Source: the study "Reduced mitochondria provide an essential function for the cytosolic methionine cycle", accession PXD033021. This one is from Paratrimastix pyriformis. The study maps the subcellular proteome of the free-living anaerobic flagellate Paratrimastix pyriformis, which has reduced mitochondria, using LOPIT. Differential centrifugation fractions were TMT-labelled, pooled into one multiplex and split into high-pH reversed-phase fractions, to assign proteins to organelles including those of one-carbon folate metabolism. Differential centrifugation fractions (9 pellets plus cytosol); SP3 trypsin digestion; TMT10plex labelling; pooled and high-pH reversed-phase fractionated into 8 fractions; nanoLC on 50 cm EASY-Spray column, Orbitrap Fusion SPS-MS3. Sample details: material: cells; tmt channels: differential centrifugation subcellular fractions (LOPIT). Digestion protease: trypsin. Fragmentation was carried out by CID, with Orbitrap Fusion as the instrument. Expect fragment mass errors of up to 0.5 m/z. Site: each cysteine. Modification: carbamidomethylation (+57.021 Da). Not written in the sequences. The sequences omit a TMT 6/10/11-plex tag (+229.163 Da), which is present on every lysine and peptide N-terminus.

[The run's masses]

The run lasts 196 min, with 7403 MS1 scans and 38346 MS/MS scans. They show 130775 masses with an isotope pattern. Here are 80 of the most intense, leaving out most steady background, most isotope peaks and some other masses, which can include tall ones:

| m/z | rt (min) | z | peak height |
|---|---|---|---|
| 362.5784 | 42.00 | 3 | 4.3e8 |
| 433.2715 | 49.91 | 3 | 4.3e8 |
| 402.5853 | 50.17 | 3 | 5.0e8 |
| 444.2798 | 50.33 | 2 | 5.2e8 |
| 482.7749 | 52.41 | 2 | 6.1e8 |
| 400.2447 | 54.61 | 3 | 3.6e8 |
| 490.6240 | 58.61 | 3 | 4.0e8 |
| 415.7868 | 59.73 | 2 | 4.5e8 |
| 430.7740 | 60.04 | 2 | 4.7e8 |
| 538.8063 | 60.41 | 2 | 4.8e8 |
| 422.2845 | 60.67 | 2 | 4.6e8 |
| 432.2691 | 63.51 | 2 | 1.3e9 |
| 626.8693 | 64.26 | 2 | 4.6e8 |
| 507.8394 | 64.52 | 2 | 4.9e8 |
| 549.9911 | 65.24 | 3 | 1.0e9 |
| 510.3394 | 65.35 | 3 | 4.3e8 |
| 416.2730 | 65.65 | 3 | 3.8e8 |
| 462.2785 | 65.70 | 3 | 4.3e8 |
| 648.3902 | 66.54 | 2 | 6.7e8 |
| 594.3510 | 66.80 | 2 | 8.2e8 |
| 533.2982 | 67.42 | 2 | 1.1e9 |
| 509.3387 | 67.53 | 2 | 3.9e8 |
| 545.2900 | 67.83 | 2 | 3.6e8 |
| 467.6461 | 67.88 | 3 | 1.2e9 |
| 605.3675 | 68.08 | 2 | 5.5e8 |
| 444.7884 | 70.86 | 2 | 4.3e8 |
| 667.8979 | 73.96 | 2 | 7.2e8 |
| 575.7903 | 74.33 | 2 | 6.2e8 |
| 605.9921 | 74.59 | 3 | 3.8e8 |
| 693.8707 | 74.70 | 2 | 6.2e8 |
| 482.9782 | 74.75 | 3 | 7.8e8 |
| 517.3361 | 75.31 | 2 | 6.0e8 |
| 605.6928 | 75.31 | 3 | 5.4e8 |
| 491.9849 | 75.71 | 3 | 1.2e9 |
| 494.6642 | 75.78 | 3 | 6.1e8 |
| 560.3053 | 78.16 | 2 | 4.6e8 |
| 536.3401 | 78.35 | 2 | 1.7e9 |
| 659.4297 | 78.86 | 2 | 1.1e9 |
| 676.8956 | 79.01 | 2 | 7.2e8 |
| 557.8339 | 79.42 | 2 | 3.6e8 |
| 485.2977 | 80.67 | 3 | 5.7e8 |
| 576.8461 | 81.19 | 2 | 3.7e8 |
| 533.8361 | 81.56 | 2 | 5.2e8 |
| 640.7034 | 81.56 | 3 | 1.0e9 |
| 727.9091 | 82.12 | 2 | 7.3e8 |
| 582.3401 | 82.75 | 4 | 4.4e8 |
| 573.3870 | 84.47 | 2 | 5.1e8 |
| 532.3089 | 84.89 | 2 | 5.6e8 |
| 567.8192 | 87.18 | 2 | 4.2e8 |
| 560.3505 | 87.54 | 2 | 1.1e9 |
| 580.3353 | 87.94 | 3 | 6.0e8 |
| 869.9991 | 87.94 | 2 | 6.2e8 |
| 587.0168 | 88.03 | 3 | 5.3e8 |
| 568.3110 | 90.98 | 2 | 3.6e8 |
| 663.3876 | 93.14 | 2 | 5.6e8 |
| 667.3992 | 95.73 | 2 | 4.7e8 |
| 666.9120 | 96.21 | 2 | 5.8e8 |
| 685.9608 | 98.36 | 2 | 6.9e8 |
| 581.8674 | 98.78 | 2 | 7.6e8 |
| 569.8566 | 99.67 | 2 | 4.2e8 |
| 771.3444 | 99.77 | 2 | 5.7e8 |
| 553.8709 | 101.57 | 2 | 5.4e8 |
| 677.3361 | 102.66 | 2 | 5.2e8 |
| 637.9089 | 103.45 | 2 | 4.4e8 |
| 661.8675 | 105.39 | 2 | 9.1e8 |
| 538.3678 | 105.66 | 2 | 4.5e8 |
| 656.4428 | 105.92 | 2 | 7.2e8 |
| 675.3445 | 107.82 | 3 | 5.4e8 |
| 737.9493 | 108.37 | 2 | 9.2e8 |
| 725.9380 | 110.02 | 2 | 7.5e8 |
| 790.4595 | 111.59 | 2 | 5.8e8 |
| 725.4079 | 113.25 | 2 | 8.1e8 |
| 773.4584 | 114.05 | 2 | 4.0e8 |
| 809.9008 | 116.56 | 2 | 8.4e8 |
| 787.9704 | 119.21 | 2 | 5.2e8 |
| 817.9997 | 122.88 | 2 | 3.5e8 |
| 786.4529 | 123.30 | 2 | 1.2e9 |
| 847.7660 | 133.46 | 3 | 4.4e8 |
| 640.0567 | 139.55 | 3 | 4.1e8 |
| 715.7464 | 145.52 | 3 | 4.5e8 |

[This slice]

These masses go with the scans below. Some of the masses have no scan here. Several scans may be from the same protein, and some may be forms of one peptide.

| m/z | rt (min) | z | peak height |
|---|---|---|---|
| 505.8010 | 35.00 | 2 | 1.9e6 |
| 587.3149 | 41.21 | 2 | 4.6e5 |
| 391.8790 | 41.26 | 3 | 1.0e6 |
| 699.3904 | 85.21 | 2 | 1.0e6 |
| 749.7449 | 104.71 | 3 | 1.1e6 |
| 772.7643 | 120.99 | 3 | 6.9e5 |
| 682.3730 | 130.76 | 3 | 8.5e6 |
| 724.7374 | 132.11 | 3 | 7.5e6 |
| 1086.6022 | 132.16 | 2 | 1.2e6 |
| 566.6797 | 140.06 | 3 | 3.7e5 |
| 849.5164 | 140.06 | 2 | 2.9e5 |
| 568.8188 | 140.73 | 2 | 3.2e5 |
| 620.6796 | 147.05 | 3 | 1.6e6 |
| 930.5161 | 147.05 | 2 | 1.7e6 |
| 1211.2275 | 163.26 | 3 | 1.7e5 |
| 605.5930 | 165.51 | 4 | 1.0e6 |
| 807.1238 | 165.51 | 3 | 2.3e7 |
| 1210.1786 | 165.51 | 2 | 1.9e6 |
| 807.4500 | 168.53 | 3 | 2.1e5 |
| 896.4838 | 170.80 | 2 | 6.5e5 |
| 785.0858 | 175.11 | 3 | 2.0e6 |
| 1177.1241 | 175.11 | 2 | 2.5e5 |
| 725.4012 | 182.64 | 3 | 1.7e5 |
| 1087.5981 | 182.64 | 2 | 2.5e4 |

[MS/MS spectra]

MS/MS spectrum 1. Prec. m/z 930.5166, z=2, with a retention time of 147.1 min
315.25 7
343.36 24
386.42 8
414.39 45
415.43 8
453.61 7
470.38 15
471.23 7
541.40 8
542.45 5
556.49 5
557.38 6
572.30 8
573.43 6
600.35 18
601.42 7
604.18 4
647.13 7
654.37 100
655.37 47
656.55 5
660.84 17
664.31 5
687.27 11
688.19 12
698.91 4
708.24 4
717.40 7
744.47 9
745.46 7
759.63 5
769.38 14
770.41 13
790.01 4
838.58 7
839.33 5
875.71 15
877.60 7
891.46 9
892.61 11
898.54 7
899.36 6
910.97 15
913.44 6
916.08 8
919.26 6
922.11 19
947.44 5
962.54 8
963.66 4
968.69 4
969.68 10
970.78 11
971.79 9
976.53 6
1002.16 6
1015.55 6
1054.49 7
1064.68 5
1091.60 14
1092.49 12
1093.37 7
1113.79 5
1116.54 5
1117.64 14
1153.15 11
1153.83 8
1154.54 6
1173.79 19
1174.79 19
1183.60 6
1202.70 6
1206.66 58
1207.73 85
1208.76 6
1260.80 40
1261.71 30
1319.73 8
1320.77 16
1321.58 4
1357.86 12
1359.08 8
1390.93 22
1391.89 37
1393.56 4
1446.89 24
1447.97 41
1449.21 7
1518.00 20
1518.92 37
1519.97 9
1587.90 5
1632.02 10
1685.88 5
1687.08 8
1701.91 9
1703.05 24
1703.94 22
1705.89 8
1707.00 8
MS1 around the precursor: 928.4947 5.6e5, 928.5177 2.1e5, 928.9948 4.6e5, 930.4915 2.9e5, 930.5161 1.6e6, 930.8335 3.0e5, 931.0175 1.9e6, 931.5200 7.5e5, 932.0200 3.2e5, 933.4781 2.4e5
Putative peptide: LAWSGFAEDLAPVVR
Estimated confidence: near certain, 99%
Other contenders: none
Assignments: 315.25 a1, 343.36 b1, 386.42 a2, 414.39 b2, 415.43 b2+i, 470.38 y4, 541.40 y5, 572.30 a3, 600.35 b3, 601.42 b3+i, 654.37 y6, 655.37 y6+i, 687.27 b4, 744.47 b5, 759.63 y14(2+), 769.38 y7, 891.46 b6, 898.54 y8, 962.54 b7, 963.66 b7+i, 969.68 y9, 1091.60 b8, 1173.79 y11, 1206.66 b9, 1260.80 y12, 1261.71 y12+i, 1319.73 b10, 1390.93 b11, 1446.89 y13, 1518.00 y14, 1685.88 b14

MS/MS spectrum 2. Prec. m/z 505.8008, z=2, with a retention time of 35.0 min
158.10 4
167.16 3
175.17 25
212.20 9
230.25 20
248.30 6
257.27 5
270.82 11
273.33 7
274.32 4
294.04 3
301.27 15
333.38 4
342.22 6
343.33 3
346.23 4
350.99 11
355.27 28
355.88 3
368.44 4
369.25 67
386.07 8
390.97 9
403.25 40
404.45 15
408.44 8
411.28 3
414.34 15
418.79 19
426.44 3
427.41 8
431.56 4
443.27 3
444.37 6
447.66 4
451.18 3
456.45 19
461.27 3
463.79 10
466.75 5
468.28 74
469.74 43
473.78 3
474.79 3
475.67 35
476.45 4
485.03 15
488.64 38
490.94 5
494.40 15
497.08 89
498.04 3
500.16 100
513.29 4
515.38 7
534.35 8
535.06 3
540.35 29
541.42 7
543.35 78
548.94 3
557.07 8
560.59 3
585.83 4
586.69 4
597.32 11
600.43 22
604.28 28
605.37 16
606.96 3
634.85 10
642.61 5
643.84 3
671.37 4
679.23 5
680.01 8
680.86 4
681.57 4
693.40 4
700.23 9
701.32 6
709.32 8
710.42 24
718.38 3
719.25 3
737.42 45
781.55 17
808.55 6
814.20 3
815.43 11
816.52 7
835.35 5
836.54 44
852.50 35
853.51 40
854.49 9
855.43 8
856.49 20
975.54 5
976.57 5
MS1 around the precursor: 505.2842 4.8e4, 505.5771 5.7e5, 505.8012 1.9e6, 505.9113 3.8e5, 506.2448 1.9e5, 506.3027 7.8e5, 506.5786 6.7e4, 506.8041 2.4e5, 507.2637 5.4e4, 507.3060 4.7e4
Putative peptide: ALEGHVR
Estimated confidence: very likely, 90%
Other contenders: none
Assignments: 158.10 y1-NH3, 175.17 y1, 257.27 y2-NH3, 301.27 b1, 369.25 b5(2+), 411.28 y3, 414.34 b2, 418.79 b6(2+), 468.28 y4, 497.08 precursor-H2O(2+), 515.38 a3, 543.35 b3, 597.32 y5, 600.43 b4, 693.40 y6-NH3, 710.42 y6, 737.42 b5, 808.55 a6, 836.54 b6

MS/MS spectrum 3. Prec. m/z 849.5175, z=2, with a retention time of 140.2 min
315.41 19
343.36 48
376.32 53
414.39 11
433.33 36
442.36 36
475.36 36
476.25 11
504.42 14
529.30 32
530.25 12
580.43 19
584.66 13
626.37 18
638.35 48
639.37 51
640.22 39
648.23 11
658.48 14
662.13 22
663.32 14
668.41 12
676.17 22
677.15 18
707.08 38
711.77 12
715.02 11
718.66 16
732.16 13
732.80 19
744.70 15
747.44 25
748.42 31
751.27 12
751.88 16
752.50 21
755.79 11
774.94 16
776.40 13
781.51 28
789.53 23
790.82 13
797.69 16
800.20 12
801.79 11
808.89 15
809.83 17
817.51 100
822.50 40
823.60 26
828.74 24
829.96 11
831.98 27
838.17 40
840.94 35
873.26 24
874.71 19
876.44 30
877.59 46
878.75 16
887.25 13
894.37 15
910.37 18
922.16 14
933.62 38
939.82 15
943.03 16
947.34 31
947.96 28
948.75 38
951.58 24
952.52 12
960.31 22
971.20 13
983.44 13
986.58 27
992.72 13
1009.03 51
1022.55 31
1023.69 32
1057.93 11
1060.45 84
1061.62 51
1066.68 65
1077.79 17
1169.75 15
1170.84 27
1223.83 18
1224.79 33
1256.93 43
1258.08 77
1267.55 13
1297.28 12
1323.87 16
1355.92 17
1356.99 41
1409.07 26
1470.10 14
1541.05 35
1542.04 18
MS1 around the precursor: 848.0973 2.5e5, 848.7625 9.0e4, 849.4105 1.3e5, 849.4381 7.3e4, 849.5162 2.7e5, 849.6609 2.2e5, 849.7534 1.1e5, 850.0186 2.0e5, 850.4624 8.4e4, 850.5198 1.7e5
Putative peptide: LVSFAEAIYVK
Estimated confidence: near certain, 99%
Other contenders: none
Assignments: 315.41 a1, 343.36 b1, 376.32 y1, 414.39 a2, 442.36 b2, 475.36 y2, 476.25 y2+i, 529.30 b3, 530.25 b3+i, 638.35 y3, 658.48 b4-H2O, 747.44 b5, 822.50 y5, 823.60 y5+i, 840.94 precursor-H2O(2+), 876.44 b6, 951.58 y6, 952.52 y6+i, 1022.55 y7, 1169.75 y8, 1223.83 b9, 1256.93 y9, 1355.92 y10

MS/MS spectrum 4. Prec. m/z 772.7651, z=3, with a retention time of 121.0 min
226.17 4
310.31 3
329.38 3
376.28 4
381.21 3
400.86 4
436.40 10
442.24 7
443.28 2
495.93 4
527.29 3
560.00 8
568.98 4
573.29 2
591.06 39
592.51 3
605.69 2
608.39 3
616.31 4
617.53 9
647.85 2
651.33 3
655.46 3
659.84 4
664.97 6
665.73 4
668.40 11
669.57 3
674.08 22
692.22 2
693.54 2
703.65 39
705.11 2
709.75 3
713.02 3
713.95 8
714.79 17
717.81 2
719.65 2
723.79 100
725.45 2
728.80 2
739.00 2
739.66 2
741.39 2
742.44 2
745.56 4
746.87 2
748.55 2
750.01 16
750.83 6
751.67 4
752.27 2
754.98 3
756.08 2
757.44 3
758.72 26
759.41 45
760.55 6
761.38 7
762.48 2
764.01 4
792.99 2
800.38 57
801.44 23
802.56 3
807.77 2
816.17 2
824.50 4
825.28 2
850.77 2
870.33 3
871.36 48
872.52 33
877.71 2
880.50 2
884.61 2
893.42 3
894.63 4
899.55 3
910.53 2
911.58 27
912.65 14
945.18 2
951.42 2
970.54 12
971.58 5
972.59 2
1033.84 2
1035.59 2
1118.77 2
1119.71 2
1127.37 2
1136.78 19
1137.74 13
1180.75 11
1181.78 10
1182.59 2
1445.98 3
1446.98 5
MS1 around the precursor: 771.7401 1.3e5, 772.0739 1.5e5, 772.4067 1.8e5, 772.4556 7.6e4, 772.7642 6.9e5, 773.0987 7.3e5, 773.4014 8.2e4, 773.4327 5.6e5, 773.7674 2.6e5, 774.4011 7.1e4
Putative peptide: VLPEVGSPQPLVAPSPDATGR
Estimated confidence: near certain, 99%
Other contenders: none
Assignments: 329.38 b1, 400.86 y8(2+), 436.40 y9(2+), 442.24 b2, 443.28 b2+i, 591.06 y12(2+), 616.31 y6, 617.53 b10(2+), 668.40 b4, 669.57 b4+i, 674.08 b11(2+), 703.65 y14(2+), 714.79 b12-H2O(2+), 723.79 b12(2+), 746.87 y15(2+), 750.01 b13-H2O(2+), 759.41 b13(2+), 800.38 y8, 801.44 y8+i, 824.50 b6, 871.36 y9, 872.52 y9+i, 899.55 b16(2+), 911.58 b7, 912.65 b7+i, 970.54 y10, 971.58 y10+i, 1118.77 b9-H2O, 1119.71 b9-H2O+i, 1136.78 b9, 1137.74 b9+i, 1180.75 y12, 1181.78 y12+i, 1445.98 b12

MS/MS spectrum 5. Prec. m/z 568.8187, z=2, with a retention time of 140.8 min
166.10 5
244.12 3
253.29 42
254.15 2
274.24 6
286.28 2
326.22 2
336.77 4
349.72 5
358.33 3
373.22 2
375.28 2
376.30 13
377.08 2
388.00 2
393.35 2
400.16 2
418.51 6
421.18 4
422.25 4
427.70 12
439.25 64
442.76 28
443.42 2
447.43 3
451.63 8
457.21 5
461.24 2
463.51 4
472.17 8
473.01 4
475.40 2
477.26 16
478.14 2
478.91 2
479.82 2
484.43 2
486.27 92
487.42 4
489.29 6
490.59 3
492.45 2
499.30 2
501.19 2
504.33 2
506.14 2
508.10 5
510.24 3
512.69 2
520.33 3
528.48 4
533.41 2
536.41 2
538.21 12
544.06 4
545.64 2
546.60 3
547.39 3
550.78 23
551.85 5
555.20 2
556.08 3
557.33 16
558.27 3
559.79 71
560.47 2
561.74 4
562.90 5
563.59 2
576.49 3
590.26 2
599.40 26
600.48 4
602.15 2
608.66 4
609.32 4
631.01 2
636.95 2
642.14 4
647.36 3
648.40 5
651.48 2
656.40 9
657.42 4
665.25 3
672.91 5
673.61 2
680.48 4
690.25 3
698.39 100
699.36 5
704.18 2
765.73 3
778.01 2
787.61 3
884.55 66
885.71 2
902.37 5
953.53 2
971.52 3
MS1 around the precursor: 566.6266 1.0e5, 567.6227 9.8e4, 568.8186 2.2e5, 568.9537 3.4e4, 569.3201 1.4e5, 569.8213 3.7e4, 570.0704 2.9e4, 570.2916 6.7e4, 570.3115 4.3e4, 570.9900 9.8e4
Putative peptide: QVAAVWSF
Estimated confidence: near certain, 99%
Other contenders: none
Assignments: 166.10 y1, 253.29 y2, 358.33 b1, 421.18 y3-H2O, 439.25 y3, 457.21 b2, 520.33 y4-H2O, 528.48 b3, 538.21 y4, 559.79 precursor-H2O(2+), 599.40 b4, 600.48 b4+i, 609.32 y5, 698.39 b5, 699.36 b5+i, 884.55 b6, 885.71 b6+i, 971.52 b7

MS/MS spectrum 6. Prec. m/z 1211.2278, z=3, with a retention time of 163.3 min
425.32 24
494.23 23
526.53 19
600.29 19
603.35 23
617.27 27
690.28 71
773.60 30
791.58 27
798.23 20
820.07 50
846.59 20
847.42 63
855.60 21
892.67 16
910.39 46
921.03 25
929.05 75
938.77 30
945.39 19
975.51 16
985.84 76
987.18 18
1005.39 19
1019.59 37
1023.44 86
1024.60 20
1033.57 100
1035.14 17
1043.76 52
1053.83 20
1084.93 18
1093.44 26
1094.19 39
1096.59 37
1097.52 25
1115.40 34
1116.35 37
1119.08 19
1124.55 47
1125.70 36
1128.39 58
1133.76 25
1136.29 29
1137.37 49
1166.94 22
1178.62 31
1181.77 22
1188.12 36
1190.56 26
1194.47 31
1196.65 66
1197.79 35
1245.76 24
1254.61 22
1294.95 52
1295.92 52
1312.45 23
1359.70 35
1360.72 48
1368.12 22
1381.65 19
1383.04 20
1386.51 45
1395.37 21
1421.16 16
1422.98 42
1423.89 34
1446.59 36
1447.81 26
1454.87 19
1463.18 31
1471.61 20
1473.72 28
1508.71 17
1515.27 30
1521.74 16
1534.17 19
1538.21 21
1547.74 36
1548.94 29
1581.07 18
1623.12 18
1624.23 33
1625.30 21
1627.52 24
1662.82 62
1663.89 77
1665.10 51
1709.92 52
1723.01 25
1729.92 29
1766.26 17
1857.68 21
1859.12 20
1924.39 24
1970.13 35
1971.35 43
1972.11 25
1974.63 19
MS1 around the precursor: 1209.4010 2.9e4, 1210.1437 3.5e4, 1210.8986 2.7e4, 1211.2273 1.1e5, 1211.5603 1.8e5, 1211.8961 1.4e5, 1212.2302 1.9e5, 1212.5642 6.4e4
Putative peptide: YEDSADLTGLQDTAFIDTSYYDDLSEGLER
Estimated confidence: near certain, 99%
Other contenders: none
Assignments: 494.23 a2, 603.35 y5, 690.28 y6, 910.39 b6, 929.05 b15(2+), 985.84 b16(2+), 1023.44 b7, 1024.60 b7+i, 1033.57 y9, 1124.55 b8, 1125.70 b8+i, 1128.39 b19-H2O(2+), 1137.37 b19(2+), 1181.77 b9, 1196.65 y10, 1197.79 y10+i, 1245.76 y22-H2O(2+), 1254.61 y22(2+), 1359.70 y11, 1446.59 y12, 1454.87 y26(2+), 1471.61 b24(2+), 1515.27 b25(2+), 1547.74 y13, 1662.82 y14, 1663.89 y14+i, 1709.92 b14, 1970.13 b16

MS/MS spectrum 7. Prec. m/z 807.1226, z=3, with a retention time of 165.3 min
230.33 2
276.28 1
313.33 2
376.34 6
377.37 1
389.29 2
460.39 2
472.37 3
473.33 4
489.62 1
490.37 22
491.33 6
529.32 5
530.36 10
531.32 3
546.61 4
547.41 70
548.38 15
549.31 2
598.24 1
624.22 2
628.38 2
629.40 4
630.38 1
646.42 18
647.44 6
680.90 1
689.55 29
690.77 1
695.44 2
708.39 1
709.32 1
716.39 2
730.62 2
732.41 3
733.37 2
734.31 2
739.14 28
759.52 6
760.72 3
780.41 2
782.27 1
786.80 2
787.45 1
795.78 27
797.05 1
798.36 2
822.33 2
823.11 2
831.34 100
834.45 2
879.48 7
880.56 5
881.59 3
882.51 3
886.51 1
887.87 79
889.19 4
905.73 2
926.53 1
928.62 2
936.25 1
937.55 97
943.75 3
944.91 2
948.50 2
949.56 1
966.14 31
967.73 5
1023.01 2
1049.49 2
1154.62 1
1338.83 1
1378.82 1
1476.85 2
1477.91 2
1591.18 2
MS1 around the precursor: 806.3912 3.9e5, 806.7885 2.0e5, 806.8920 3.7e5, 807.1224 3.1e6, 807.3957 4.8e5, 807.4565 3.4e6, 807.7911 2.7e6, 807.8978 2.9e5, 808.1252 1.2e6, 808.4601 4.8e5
Putative peptide: DLEEYSPSNLVIALVGNK
Estimated confidence: near certain, 99%
Other contenders: none
Assignments: 376.34 y1, 377.37 y1+i, 473.33 y2-NH3, 490.37 y2, 491.33 y2+i, 529.32 y3-H2O, 530.36 y3-NH3, 531.32 y3-NH3+i, 547.41 y3, 548.38 y3+i, 629.40 y4-NH3, 630.38 y4-NH3+i, 646.42 y4, 647.44 y4+i, 689.55 b10(2+), 739.14 b11(2+), 759.52 y5, 795.78 b12(2+), 831.34 b13(2+), 879.48 b5, 887.87 b14(2+), 943.75 y7, 944.91 y7+i

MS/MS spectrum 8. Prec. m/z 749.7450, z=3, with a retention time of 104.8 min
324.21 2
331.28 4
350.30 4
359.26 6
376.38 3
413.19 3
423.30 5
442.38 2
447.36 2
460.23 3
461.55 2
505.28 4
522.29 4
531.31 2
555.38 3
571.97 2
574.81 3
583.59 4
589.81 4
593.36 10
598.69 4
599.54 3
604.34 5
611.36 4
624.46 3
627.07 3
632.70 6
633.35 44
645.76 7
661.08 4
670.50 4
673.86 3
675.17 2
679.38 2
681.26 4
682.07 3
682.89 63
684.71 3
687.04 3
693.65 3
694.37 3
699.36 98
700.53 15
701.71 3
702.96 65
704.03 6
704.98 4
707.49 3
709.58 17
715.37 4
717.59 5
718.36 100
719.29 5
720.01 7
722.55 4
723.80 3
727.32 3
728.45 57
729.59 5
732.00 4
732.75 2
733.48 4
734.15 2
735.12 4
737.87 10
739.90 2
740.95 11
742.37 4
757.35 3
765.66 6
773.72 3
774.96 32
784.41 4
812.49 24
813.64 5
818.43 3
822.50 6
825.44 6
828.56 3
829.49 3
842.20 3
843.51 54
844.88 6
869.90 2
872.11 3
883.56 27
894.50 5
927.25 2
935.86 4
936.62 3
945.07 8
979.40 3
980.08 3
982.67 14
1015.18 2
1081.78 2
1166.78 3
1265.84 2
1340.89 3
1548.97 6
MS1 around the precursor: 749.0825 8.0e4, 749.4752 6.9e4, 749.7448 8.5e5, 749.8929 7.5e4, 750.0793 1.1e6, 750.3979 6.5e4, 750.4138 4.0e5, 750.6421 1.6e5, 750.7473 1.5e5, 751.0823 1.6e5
Putative peptide: TPADQTPPEVVALPAATSPR
Estimated confidence: near certain, 99%
Other contenders: none
Assignments: 331.28 b1, 359.26 y3, 460.23 y4, 531.31 y5, 633.35 b10(2+), 682.89 b11(2+), 699.36 y7, 700.53 y7+i, 702.96 y14(2+), 709.58 b12-H2O(2+), 718.36 b12(2+), 742.37 b5, 774.96 b13(2+), 812.49 y8, 813.64 y8+i, 825.44 b6-H2O, 843.51 b6, 883.56 y9, 945.07 b17(2+), 982.67 y10, 1081.78 y11, 1166.78 b9, 1265.84 b10, 1548.97 b13

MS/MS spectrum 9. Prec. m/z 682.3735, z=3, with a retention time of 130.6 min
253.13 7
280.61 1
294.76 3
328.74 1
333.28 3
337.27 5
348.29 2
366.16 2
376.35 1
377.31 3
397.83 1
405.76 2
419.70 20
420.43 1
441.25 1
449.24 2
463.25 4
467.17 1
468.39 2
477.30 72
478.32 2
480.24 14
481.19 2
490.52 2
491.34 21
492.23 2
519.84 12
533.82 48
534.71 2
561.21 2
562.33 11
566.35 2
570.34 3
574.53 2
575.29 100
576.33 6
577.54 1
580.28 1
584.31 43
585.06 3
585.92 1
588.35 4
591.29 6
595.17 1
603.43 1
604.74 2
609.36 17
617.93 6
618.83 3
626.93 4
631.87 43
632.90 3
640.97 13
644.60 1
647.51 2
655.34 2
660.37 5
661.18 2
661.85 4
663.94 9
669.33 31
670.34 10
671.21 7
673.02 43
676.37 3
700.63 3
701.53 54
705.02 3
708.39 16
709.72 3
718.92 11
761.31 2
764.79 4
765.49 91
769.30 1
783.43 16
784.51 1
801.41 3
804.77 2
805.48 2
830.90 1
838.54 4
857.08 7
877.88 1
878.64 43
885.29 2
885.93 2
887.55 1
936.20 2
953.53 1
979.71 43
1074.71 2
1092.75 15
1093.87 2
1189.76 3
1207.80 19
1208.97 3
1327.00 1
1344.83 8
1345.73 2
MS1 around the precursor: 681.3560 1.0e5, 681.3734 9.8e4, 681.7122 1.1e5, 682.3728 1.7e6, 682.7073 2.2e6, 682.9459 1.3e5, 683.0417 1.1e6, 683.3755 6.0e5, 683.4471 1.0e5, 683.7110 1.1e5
Putative peptide: FNPIHDLTIGVEFGTR
Estimated confidence: near certain, 99%
Other contenders: none
Assignments: 333.28 y3, 377.31 b1, 419.70 b5(2+), 477.30 b6(2+), 480.24 y4, 481.19 y4+i, 490.52 y9(2+), 491.34 b2, 492.23 b2+i, 533.82 b7(2+), 570.34 b3-H2O, 584.31 b8(2+), 588.35 b3, 591.29 y5-H2O, 604.74 y11(2+), 609.36 y5, 631.87 b9-H2O(2+), 640.97 b9(2+), 663.94 y12-H2O(2+), 669.33 b10(2+), 673.02 y12(2+), 701.53 b4, 708.39 y6, 718.92 b11(2+), 765.49 y7, 783.43 b12(2+), 838.54 b5, 857.08 b13(2+), 878.64 y8, 936.20 b15(2+), 979.71 y9, 1092.75 y10, 1093.87 y10+i, 1189.76 y11-H2O, 1207.80 y11, 1208.97 y11+i, 1344.83 y12, 1345.73 y12+i

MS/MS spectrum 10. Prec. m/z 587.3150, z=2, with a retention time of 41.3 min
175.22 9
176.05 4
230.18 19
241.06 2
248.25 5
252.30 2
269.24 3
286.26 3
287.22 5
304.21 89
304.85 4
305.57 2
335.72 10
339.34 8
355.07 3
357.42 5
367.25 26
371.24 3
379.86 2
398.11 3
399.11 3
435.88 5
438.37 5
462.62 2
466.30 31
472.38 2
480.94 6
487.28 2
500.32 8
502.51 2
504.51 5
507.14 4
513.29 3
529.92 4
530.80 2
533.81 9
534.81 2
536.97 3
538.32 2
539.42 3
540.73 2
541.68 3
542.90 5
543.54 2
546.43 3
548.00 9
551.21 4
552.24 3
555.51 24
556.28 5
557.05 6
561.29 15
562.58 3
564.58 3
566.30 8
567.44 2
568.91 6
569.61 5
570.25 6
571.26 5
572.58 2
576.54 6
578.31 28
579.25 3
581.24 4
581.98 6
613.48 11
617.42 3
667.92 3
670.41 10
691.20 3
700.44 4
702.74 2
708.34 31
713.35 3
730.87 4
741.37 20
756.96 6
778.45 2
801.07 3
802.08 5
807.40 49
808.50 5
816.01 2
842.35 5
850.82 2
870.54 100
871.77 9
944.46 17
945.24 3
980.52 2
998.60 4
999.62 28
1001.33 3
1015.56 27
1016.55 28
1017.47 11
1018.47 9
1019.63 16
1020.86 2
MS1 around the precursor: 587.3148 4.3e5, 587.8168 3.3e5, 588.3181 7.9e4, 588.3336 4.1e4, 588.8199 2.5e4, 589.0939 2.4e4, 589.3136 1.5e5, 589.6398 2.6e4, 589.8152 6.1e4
Putative peptide: HVFGAEER
Estimated confidence: near certain, 99%
Other contenders: none
Assignments: 175.22 y1, 304.21 y2, 335.72 b4(2+), 339.34 a1, 367.25 b1, 438.37 a2, 466.30 b2, 487.28 y4-NH3, 500.32 b7(2+), 561.29 y5, 578.31 precursor-H2O(2+), 613.48 b3, 670.41 b4, 708.34 y6, 741.37 b5, 807.40 y7, 808.50 y7+i, 870.54 b6, 999.62 b7

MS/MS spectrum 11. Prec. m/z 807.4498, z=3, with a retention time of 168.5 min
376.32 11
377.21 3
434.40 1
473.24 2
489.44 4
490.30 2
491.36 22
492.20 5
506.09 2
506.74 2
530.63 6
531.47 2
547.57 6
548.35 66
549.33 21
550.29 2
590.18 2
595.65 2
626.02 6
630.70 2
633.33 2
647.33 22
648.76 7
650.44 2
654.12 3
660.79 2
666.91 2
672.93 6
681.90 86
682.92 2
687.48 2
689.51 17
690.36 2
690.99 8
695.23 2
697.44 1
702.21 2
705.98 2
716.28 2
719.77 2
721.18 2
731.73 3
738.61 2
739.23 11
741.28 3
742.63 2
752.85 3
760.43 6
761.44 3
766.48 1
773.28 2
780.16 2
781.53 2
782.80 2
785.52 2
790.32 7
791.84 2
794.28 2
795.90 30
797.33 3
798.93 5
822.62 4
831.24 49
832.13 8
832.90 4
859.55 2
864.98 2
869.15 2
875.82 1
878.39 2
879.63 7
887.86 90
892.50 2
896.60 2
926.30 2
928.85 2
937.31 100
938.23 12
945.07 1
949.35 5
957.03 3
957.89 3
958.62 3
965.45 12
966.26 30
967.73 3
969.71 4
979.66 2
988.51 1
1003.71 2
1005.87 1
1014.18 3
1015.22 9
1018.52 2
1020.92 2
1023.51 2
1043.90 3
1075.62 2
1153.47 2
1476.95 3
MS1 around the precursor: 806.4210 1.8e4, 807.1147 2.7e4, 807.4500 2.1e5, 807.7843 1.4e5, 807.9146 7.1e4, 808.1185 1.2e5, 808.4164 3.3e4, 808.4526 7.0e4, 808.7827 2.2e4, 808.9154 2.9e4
Relative to scan 7, the neutral mass is about 0.98 Da heavier. Recurring here: that scan's b10(2+), b11(2+), b12(2+), b14(2+) and y1.
Putative peptide: DLEEYSPSNLVIALVGN(deam)K
Estimated confidence: near certain, 99%
Other contenders: none
Assignments: 376.32 y1, 377.21 y1+i, 491.36 y2, 492.20 y2+i, 548.35 y3, 549.33 y3+i, 647.33 y4, 689.51 b10(2+), 739.23 b11(2+), 760.43 y5, 761.44 y5+i, 795.90 b12(2+), 831.24 b13(2+) or y6, 887.86 b14(2+), 937.31 b15(2+), 965.45 b16(2+)

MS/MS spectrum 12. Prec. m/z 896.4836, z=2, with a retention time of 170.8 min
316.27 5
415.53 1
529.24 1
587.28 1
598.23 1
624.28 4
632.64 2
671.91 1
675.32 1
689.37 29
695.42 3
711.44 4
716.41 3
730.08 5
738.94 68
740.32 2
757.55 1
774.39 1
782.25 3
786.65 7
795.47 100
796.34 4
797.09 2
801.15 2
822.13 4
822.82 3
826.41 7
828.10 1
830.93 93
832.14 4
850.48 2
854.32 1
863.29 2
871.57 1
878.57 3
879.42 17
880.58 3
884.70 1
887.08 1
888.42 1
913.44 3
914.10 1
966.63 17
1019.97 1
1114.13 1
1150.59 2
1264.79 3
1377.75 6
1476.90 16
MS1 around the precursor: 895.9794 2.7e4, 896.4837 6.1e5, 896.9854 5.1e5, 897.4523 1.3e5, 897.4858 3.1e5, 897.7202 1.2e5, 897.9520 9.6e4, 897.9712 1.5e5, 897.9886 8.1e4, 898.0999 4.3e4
Putative peptide: DLEEYSPSNLVIAL
Estimated confidence: very likely, 90%
Other contenders: none
Assignments: 316.27 y3, 711.44 y7-H2O, 716.41 b4, 826.41 y8, 879.42 b5, 880.58 b5+i, 913.44 y9, 966.63 b6, 1150.59 b8, 1264.79 b9, 1377.75 b10, 1476.90 b11

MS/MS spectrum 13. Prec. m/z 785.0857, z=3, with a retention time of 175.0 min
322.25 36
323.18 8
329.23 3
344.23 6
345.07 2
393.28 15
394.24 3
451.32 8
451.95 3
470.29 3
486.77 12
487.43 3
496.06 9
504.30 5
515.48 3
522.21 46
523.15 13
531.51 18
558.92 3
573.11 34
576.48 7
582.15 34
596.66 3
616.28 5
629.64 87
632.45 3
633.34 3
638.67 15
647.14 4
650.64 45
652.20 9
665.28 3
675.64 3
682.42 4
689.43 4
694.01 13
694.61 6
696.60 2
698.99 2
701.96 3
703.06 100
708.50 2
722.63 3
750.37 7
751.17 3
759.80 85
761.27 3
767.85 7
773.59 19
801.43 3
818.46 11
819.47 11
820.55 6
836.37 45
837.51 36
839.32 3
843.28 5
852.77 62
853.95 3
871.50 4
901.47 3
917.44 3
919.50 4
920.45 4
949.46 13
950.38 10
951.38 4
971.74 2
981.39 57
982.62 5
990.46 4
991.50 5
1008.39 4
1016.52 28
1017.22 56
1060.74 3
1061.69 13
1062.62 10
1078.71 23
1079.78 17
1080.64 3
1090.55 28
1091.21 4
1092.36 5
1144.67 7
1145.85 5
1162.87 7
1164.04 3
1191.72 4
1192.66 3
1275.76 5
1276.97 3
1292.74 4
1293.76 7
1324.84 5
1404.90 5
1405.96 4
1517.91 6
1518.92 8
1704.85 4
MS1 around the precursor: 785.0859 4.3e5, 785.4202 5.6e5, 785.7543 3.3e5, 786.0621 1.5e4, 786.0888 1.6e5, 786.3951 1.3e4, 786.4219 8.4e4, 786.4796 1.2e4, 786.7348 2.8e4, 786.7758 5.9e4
Putative peptide: FAQLETAATLELWQEAFR
Estimated confidence: near certain, 99%
Other contenders: none
Assignments: 322.25 y2, 393.28 y3, 394.24 y3+i, 496.06 b7(2+), 504.30 y4-H2O, 522.21 y4, 523.15 y4+i, 531.51 b8(2+), 573.11 b9-H2O(2+), 576.48 b3, 582.15 b9(2+), 596.66 y9(2+), 629.64 b10-H2O(2+), 632.45 y5-H2O, 638.67 b10(2+), 647.14 y10(2+), 650.64 y5, 682.42 y11(2+), 689.43 b4, 694.01 b11-H2O(2+), 703.06 b11(2+), 759.80 b12(2+), 818.46 b5 or y6-H2O, 836.37 y6, 852.77 b13(2+), 901.47 b6-H2O, 919.50 b6, 949.46 y7, 981.39 b15(2+), 990.46 b7, 1016.52 b16(2+), 1061.69 b8, 1062.62 b8+i, 1078.71 y8, 1079.78 y8+i, 1090.55 b17(2+), 1144.67 b9-H2O, 1145.85 b9-H2O+i, 1162.87 b9, 1164.04 b9+i, 1191.72 y9, 1192.66 y9+i, 1275.76 b10, 1292.74 y10, 1404.90 b11, 1405.96 b11+i, 1517.91 b12

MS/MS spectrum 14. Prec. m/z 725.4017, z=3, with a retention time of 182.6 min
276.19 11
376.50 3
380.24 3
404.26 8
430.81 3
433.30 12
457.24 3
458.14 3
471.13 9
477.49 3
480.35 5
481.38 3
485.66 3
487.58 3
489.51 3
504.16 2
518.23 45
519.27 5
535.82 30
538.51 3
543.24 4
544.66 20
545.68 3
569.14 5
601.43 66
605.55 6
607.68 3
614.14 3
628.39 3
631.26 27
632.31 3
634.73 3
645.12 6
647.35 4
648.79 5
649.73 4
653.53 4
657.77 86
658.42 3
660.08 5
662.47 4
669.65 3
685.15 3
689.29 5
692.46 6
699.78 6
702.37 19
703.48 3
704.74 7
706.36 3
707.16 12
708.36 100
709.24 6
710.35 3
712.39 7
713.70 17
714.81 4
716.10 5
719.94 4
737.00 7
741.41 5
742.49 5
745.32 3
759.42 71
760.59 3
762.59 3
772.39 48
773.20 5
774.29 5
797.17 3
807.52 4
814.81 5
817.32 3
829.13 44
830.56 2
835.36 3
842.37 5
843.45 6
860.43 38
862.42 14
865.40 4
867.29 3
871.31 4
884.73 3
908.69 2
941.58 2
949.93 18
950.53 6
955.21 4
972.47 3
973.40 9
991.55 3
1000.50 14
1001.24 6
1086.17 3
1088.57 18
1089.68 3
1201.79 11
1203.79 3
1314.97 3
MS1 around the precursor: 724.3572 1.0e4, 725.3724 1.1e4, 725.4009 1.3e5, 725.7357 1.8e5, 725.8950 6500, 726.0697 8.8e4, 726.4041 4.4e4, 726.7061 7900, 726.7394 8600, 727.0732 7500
Putative peptide: DLGTELTELITGAINQTR
Estimated confidence: near certain, 99%
Other contenders: none
Assignments: 276.19 y2, 404.26 y3, 518.23 y4, 519.27 y4+i, 601.43 b9(2+), 631.26 y5, 632.31 y5+i, 657.77 b10(2+), 702.37 y6, 703.48 y6+i, 708.36 b11(2+), 741.41 y7-H2O, 745.32 b5, 759.42 y7, 760.59 y7+i, 772.39 b13(2+), 829.13 b14(2+), 843.45 y8-NH3, 860.43 y8, 949.93 b16(2+), 973.40 y9, 1000.50 b17(2+), 1088.57 b8, 1089.68 b8+i, 1201.79 b9

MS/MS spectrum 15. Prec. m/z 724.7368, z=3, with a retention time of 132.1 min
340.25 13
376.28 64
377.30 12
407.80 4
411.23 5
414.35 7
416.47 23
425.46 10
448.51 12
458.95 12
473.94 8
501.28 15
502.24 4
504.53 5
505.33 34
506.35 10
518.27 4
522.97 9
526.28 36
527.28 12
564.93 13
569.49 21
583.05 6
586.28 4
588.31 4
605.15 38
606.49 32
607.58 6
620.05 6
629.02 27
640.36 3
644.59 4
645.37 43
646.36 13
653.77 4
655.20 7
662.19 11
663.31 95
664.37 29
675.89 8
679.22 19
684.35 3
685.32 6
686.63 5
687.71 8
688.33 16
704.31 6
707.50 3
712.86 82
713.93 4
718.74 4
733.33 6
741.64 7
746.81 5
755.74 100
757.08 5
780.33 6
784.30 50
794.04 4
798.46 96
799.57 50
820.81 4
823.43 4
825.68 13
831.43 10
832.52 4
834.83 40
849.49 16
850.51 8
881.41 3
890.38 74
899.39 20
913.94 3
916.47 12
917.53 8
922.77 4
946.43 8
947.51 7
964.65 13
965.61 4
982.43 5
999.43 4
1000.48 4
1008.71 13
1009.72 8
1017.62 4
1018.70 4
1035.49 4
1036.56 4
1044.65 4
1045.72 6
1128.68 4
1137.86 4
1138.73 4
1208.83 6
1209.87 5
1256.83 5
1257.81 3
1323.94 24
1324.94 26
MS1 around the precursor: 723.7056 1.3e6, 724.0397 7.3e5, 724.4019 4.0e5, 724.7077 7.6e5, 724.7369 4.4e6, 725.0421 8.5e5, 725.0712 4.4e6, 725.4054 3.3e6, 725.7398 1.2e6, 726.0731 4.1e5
Putative peptide: ALSPSLPIEADWGTEK
Estimated confidence: near certain, 99%
Other contenders: none
Assignments: 376.28 y1, 377.30 y1+i, 414.35 b2, 425.46 y5(2+), 448.51 b7(2+), 501.28 b3, 502.24 b3+i, 505.33 y2, 506.35 y2+i, 569.49 b9(2+), 588.31 y3-H2O, 605.15 b10(2+), 606.49 y3, 607.58 y3+i, 645.37 y4-H2O, 662.19 b11(2+), 663.31 y4, 664.37 y4+i, 685.32 b5, 688.33 y10(2+), 755.74 b12(2+), 784.30 b13(2+), 798.46 b6, 799.57 b6+i, 825.68 b14-H2O(2+), 831.43 y5-H2O, 834.83 b14(2+), 849.49 y5, 850.51 y5+i, 899.39 b15(2+), 946.43 y6-H2O, 1008.71 b8, 1009.72 b8+i, 1035.49 y7, 1208.83 b10, 1209.87 b10+i

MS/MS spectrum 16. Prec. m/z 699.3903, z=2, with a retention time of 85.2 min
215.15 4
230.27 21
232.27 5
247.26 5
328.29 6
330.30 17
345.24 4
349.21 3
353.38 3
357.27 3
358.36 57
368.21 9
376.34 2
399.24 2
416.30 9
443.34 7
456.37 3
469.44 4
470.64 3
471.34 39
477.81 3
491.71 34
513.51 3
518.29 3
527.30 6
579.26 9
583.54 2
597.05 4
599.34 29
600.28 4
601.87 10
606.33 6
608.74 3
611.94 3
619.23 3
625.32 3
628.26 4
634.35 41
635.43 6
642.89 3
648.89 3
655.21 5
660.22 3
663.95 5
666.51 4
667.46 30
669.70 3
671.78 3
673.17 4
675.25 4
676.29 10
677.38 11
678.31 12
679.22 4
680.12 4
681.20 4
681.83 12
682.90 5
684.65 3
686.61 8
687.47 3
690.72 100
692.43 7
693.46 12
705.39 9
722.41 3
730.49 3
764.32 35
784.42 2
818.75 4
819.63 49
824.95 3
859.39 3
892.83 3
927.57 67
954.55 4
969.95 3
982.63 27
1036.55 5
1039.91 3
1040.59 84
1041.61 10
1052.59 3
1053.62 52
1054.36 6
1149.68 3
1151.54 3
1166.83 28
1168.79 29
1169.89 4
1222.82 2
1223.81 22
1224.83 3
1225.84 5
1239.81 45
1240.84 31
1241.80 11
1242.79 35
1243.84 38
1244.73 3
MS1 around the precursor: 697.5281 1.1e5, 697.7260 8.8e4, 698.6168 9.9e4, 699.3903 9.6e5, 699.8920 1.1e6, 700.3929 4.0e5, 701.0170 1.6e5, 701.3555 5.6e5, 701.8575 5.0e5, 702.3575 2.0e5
Putative peptide: unidentified

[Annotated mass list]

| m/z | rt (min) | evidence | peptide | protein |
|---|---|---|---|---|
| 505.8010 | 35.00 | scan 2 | ALEGHVR | von Willebrand factor type A domain protein (A0ABQ8UZ18) |
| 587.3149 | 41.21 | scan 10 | HVFGAEER | Uncharacterized protein (A0ABQ8UPH4) |
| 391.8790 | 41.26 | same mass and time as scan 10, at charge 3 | HVFGAEER | Uncharacterized protein (A0ABQ8UPH4) |
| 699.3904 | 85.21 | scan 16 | unassigned | - |
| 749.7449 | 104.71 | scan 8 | TPADQTPPEVVALPAATSPR | Versican core protein (A0ABQ8UJ07) |
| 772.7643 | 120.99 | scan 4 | VLPEVGSPQPLVAPSPDATGR | Versican core protein (A0ABQ8UJ07) |
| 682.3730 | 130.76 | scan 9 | FNPIHDLTIGVEFGTR | Ras-related protein Rab-2B (A0ABQ8UGR3) |
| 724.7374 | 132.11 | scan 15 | ALSPSLPIEADWGTEK | von Willebrand factor type A domain protein (A0ABQ8UZ18) |
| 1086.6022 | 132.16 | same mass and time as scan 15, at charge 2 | ALSPSLPIEADWGTEK | von Willebrand factor type A domain protein (A0ABQ8UZ18) |
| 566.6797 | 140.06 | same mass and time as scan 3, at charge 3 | LVSFAEAIYVK | Uncharacterized protein (A0ABQ8UPH4) |
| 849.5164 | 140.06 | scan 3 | LVSFAEAIYVK | Uncharacterized protein (A0ABQ8UPH4) |
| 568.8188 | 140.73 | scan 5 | QVAAVWSF | Versican core protein (A0ABQ8UJ07) |
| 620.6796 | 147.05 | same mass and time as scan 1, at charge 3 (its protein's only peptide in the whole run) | LAWSGFAEDLAPVVR | Uncharacterized protein (A0ABQ8UCC8) (rests on one peptide) |
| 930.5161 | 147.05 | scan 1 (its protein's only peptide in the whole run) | LAWSGFAEDLAPVVR | Uncharacterized protein (A0ABQ8UCC8) (rests on one peptide) |
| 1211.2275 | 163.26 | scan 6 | YEDSADLTGLQDTAFIDTSYYDDLSEGLER | Uncharacterized protein (A0ABQ8UPH4) |
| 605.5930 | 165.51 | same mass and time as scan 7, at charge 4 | DLEEYSPSNLVIALVGNK | Ras-related protein Rab-2B (A0ABQ8UGR3) |
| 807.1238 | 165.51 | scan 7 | DLEEYSPSNLVIALVGNK | Ras-related protein Rab-2B (A0ABQ8UGR3) |
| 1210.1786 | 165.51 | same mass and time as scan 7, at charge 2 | DLEEYSPSNLVIALVGNK | Ras-related protein Rab-2B (A0ABQ8UGR3) |
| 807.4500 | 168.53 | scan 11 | DLEEYSPSNLVIALVGN(deam)K | Ras-related protein Rab-2B (A0ABQ8UGR3) |
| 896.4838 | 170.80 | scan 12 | DLEEYSPSNLVIAL | Ras-related protein Rab-2B (A0ABQ8UGR3) |
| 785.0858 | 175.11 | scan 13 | FAQLETAATLELWQEAFR | Uncharacterized protein (A0ABQ8UPH4) |
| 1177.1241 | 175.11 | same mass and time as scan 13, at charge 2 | FAQLETAATLELWQEAFR | Uncharacterized protein (A0ABQ8UPH4) |
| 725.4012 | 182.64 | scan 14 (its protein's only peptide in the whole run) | DLGTELTELITGAINQTR | Uncharacterized protein (A0ABQ8UYH0) (rests on one peptide) |
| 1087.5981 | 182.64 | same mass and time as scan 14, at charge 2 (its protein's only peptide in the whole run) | DLGTELTELITGAINQTR | Uncharacterized protein (A0ABQ8UYH0) (rests on one peptide) |

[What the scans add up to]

- Scans 2 and 15: 2 peptides of von Willebrand factor type A domain protein (PAPYR_825, A0ABQ8UZ18). These scans cover residues 312-318 and 511-526 of its 768 residues.
- Scans 3, 6, 10 and 13: 4 peptides of Uncharacterized protein (PAPYR_4018, A0ABQ8UPH4). These scans cover residues 30-47, 564-574, 2035-2064 and 2185-2192 of its 2268 residues.
- Scans 4, 5 and 8: 3 peptides of Versican core protein (PAPYR_7344, A0ABQ8UJ07). These scans cover residues 1448-1455, 2479-2498 and 2681-2701 of its 2744 residues.
- Scans 7, 9, 11 and 12: 3 peptides of Ras-related protein Rab-2B (PAPYR_5833, A0ABQ8UGR3). These scans cover residues 30-45 and 102-119 of its 202 residues.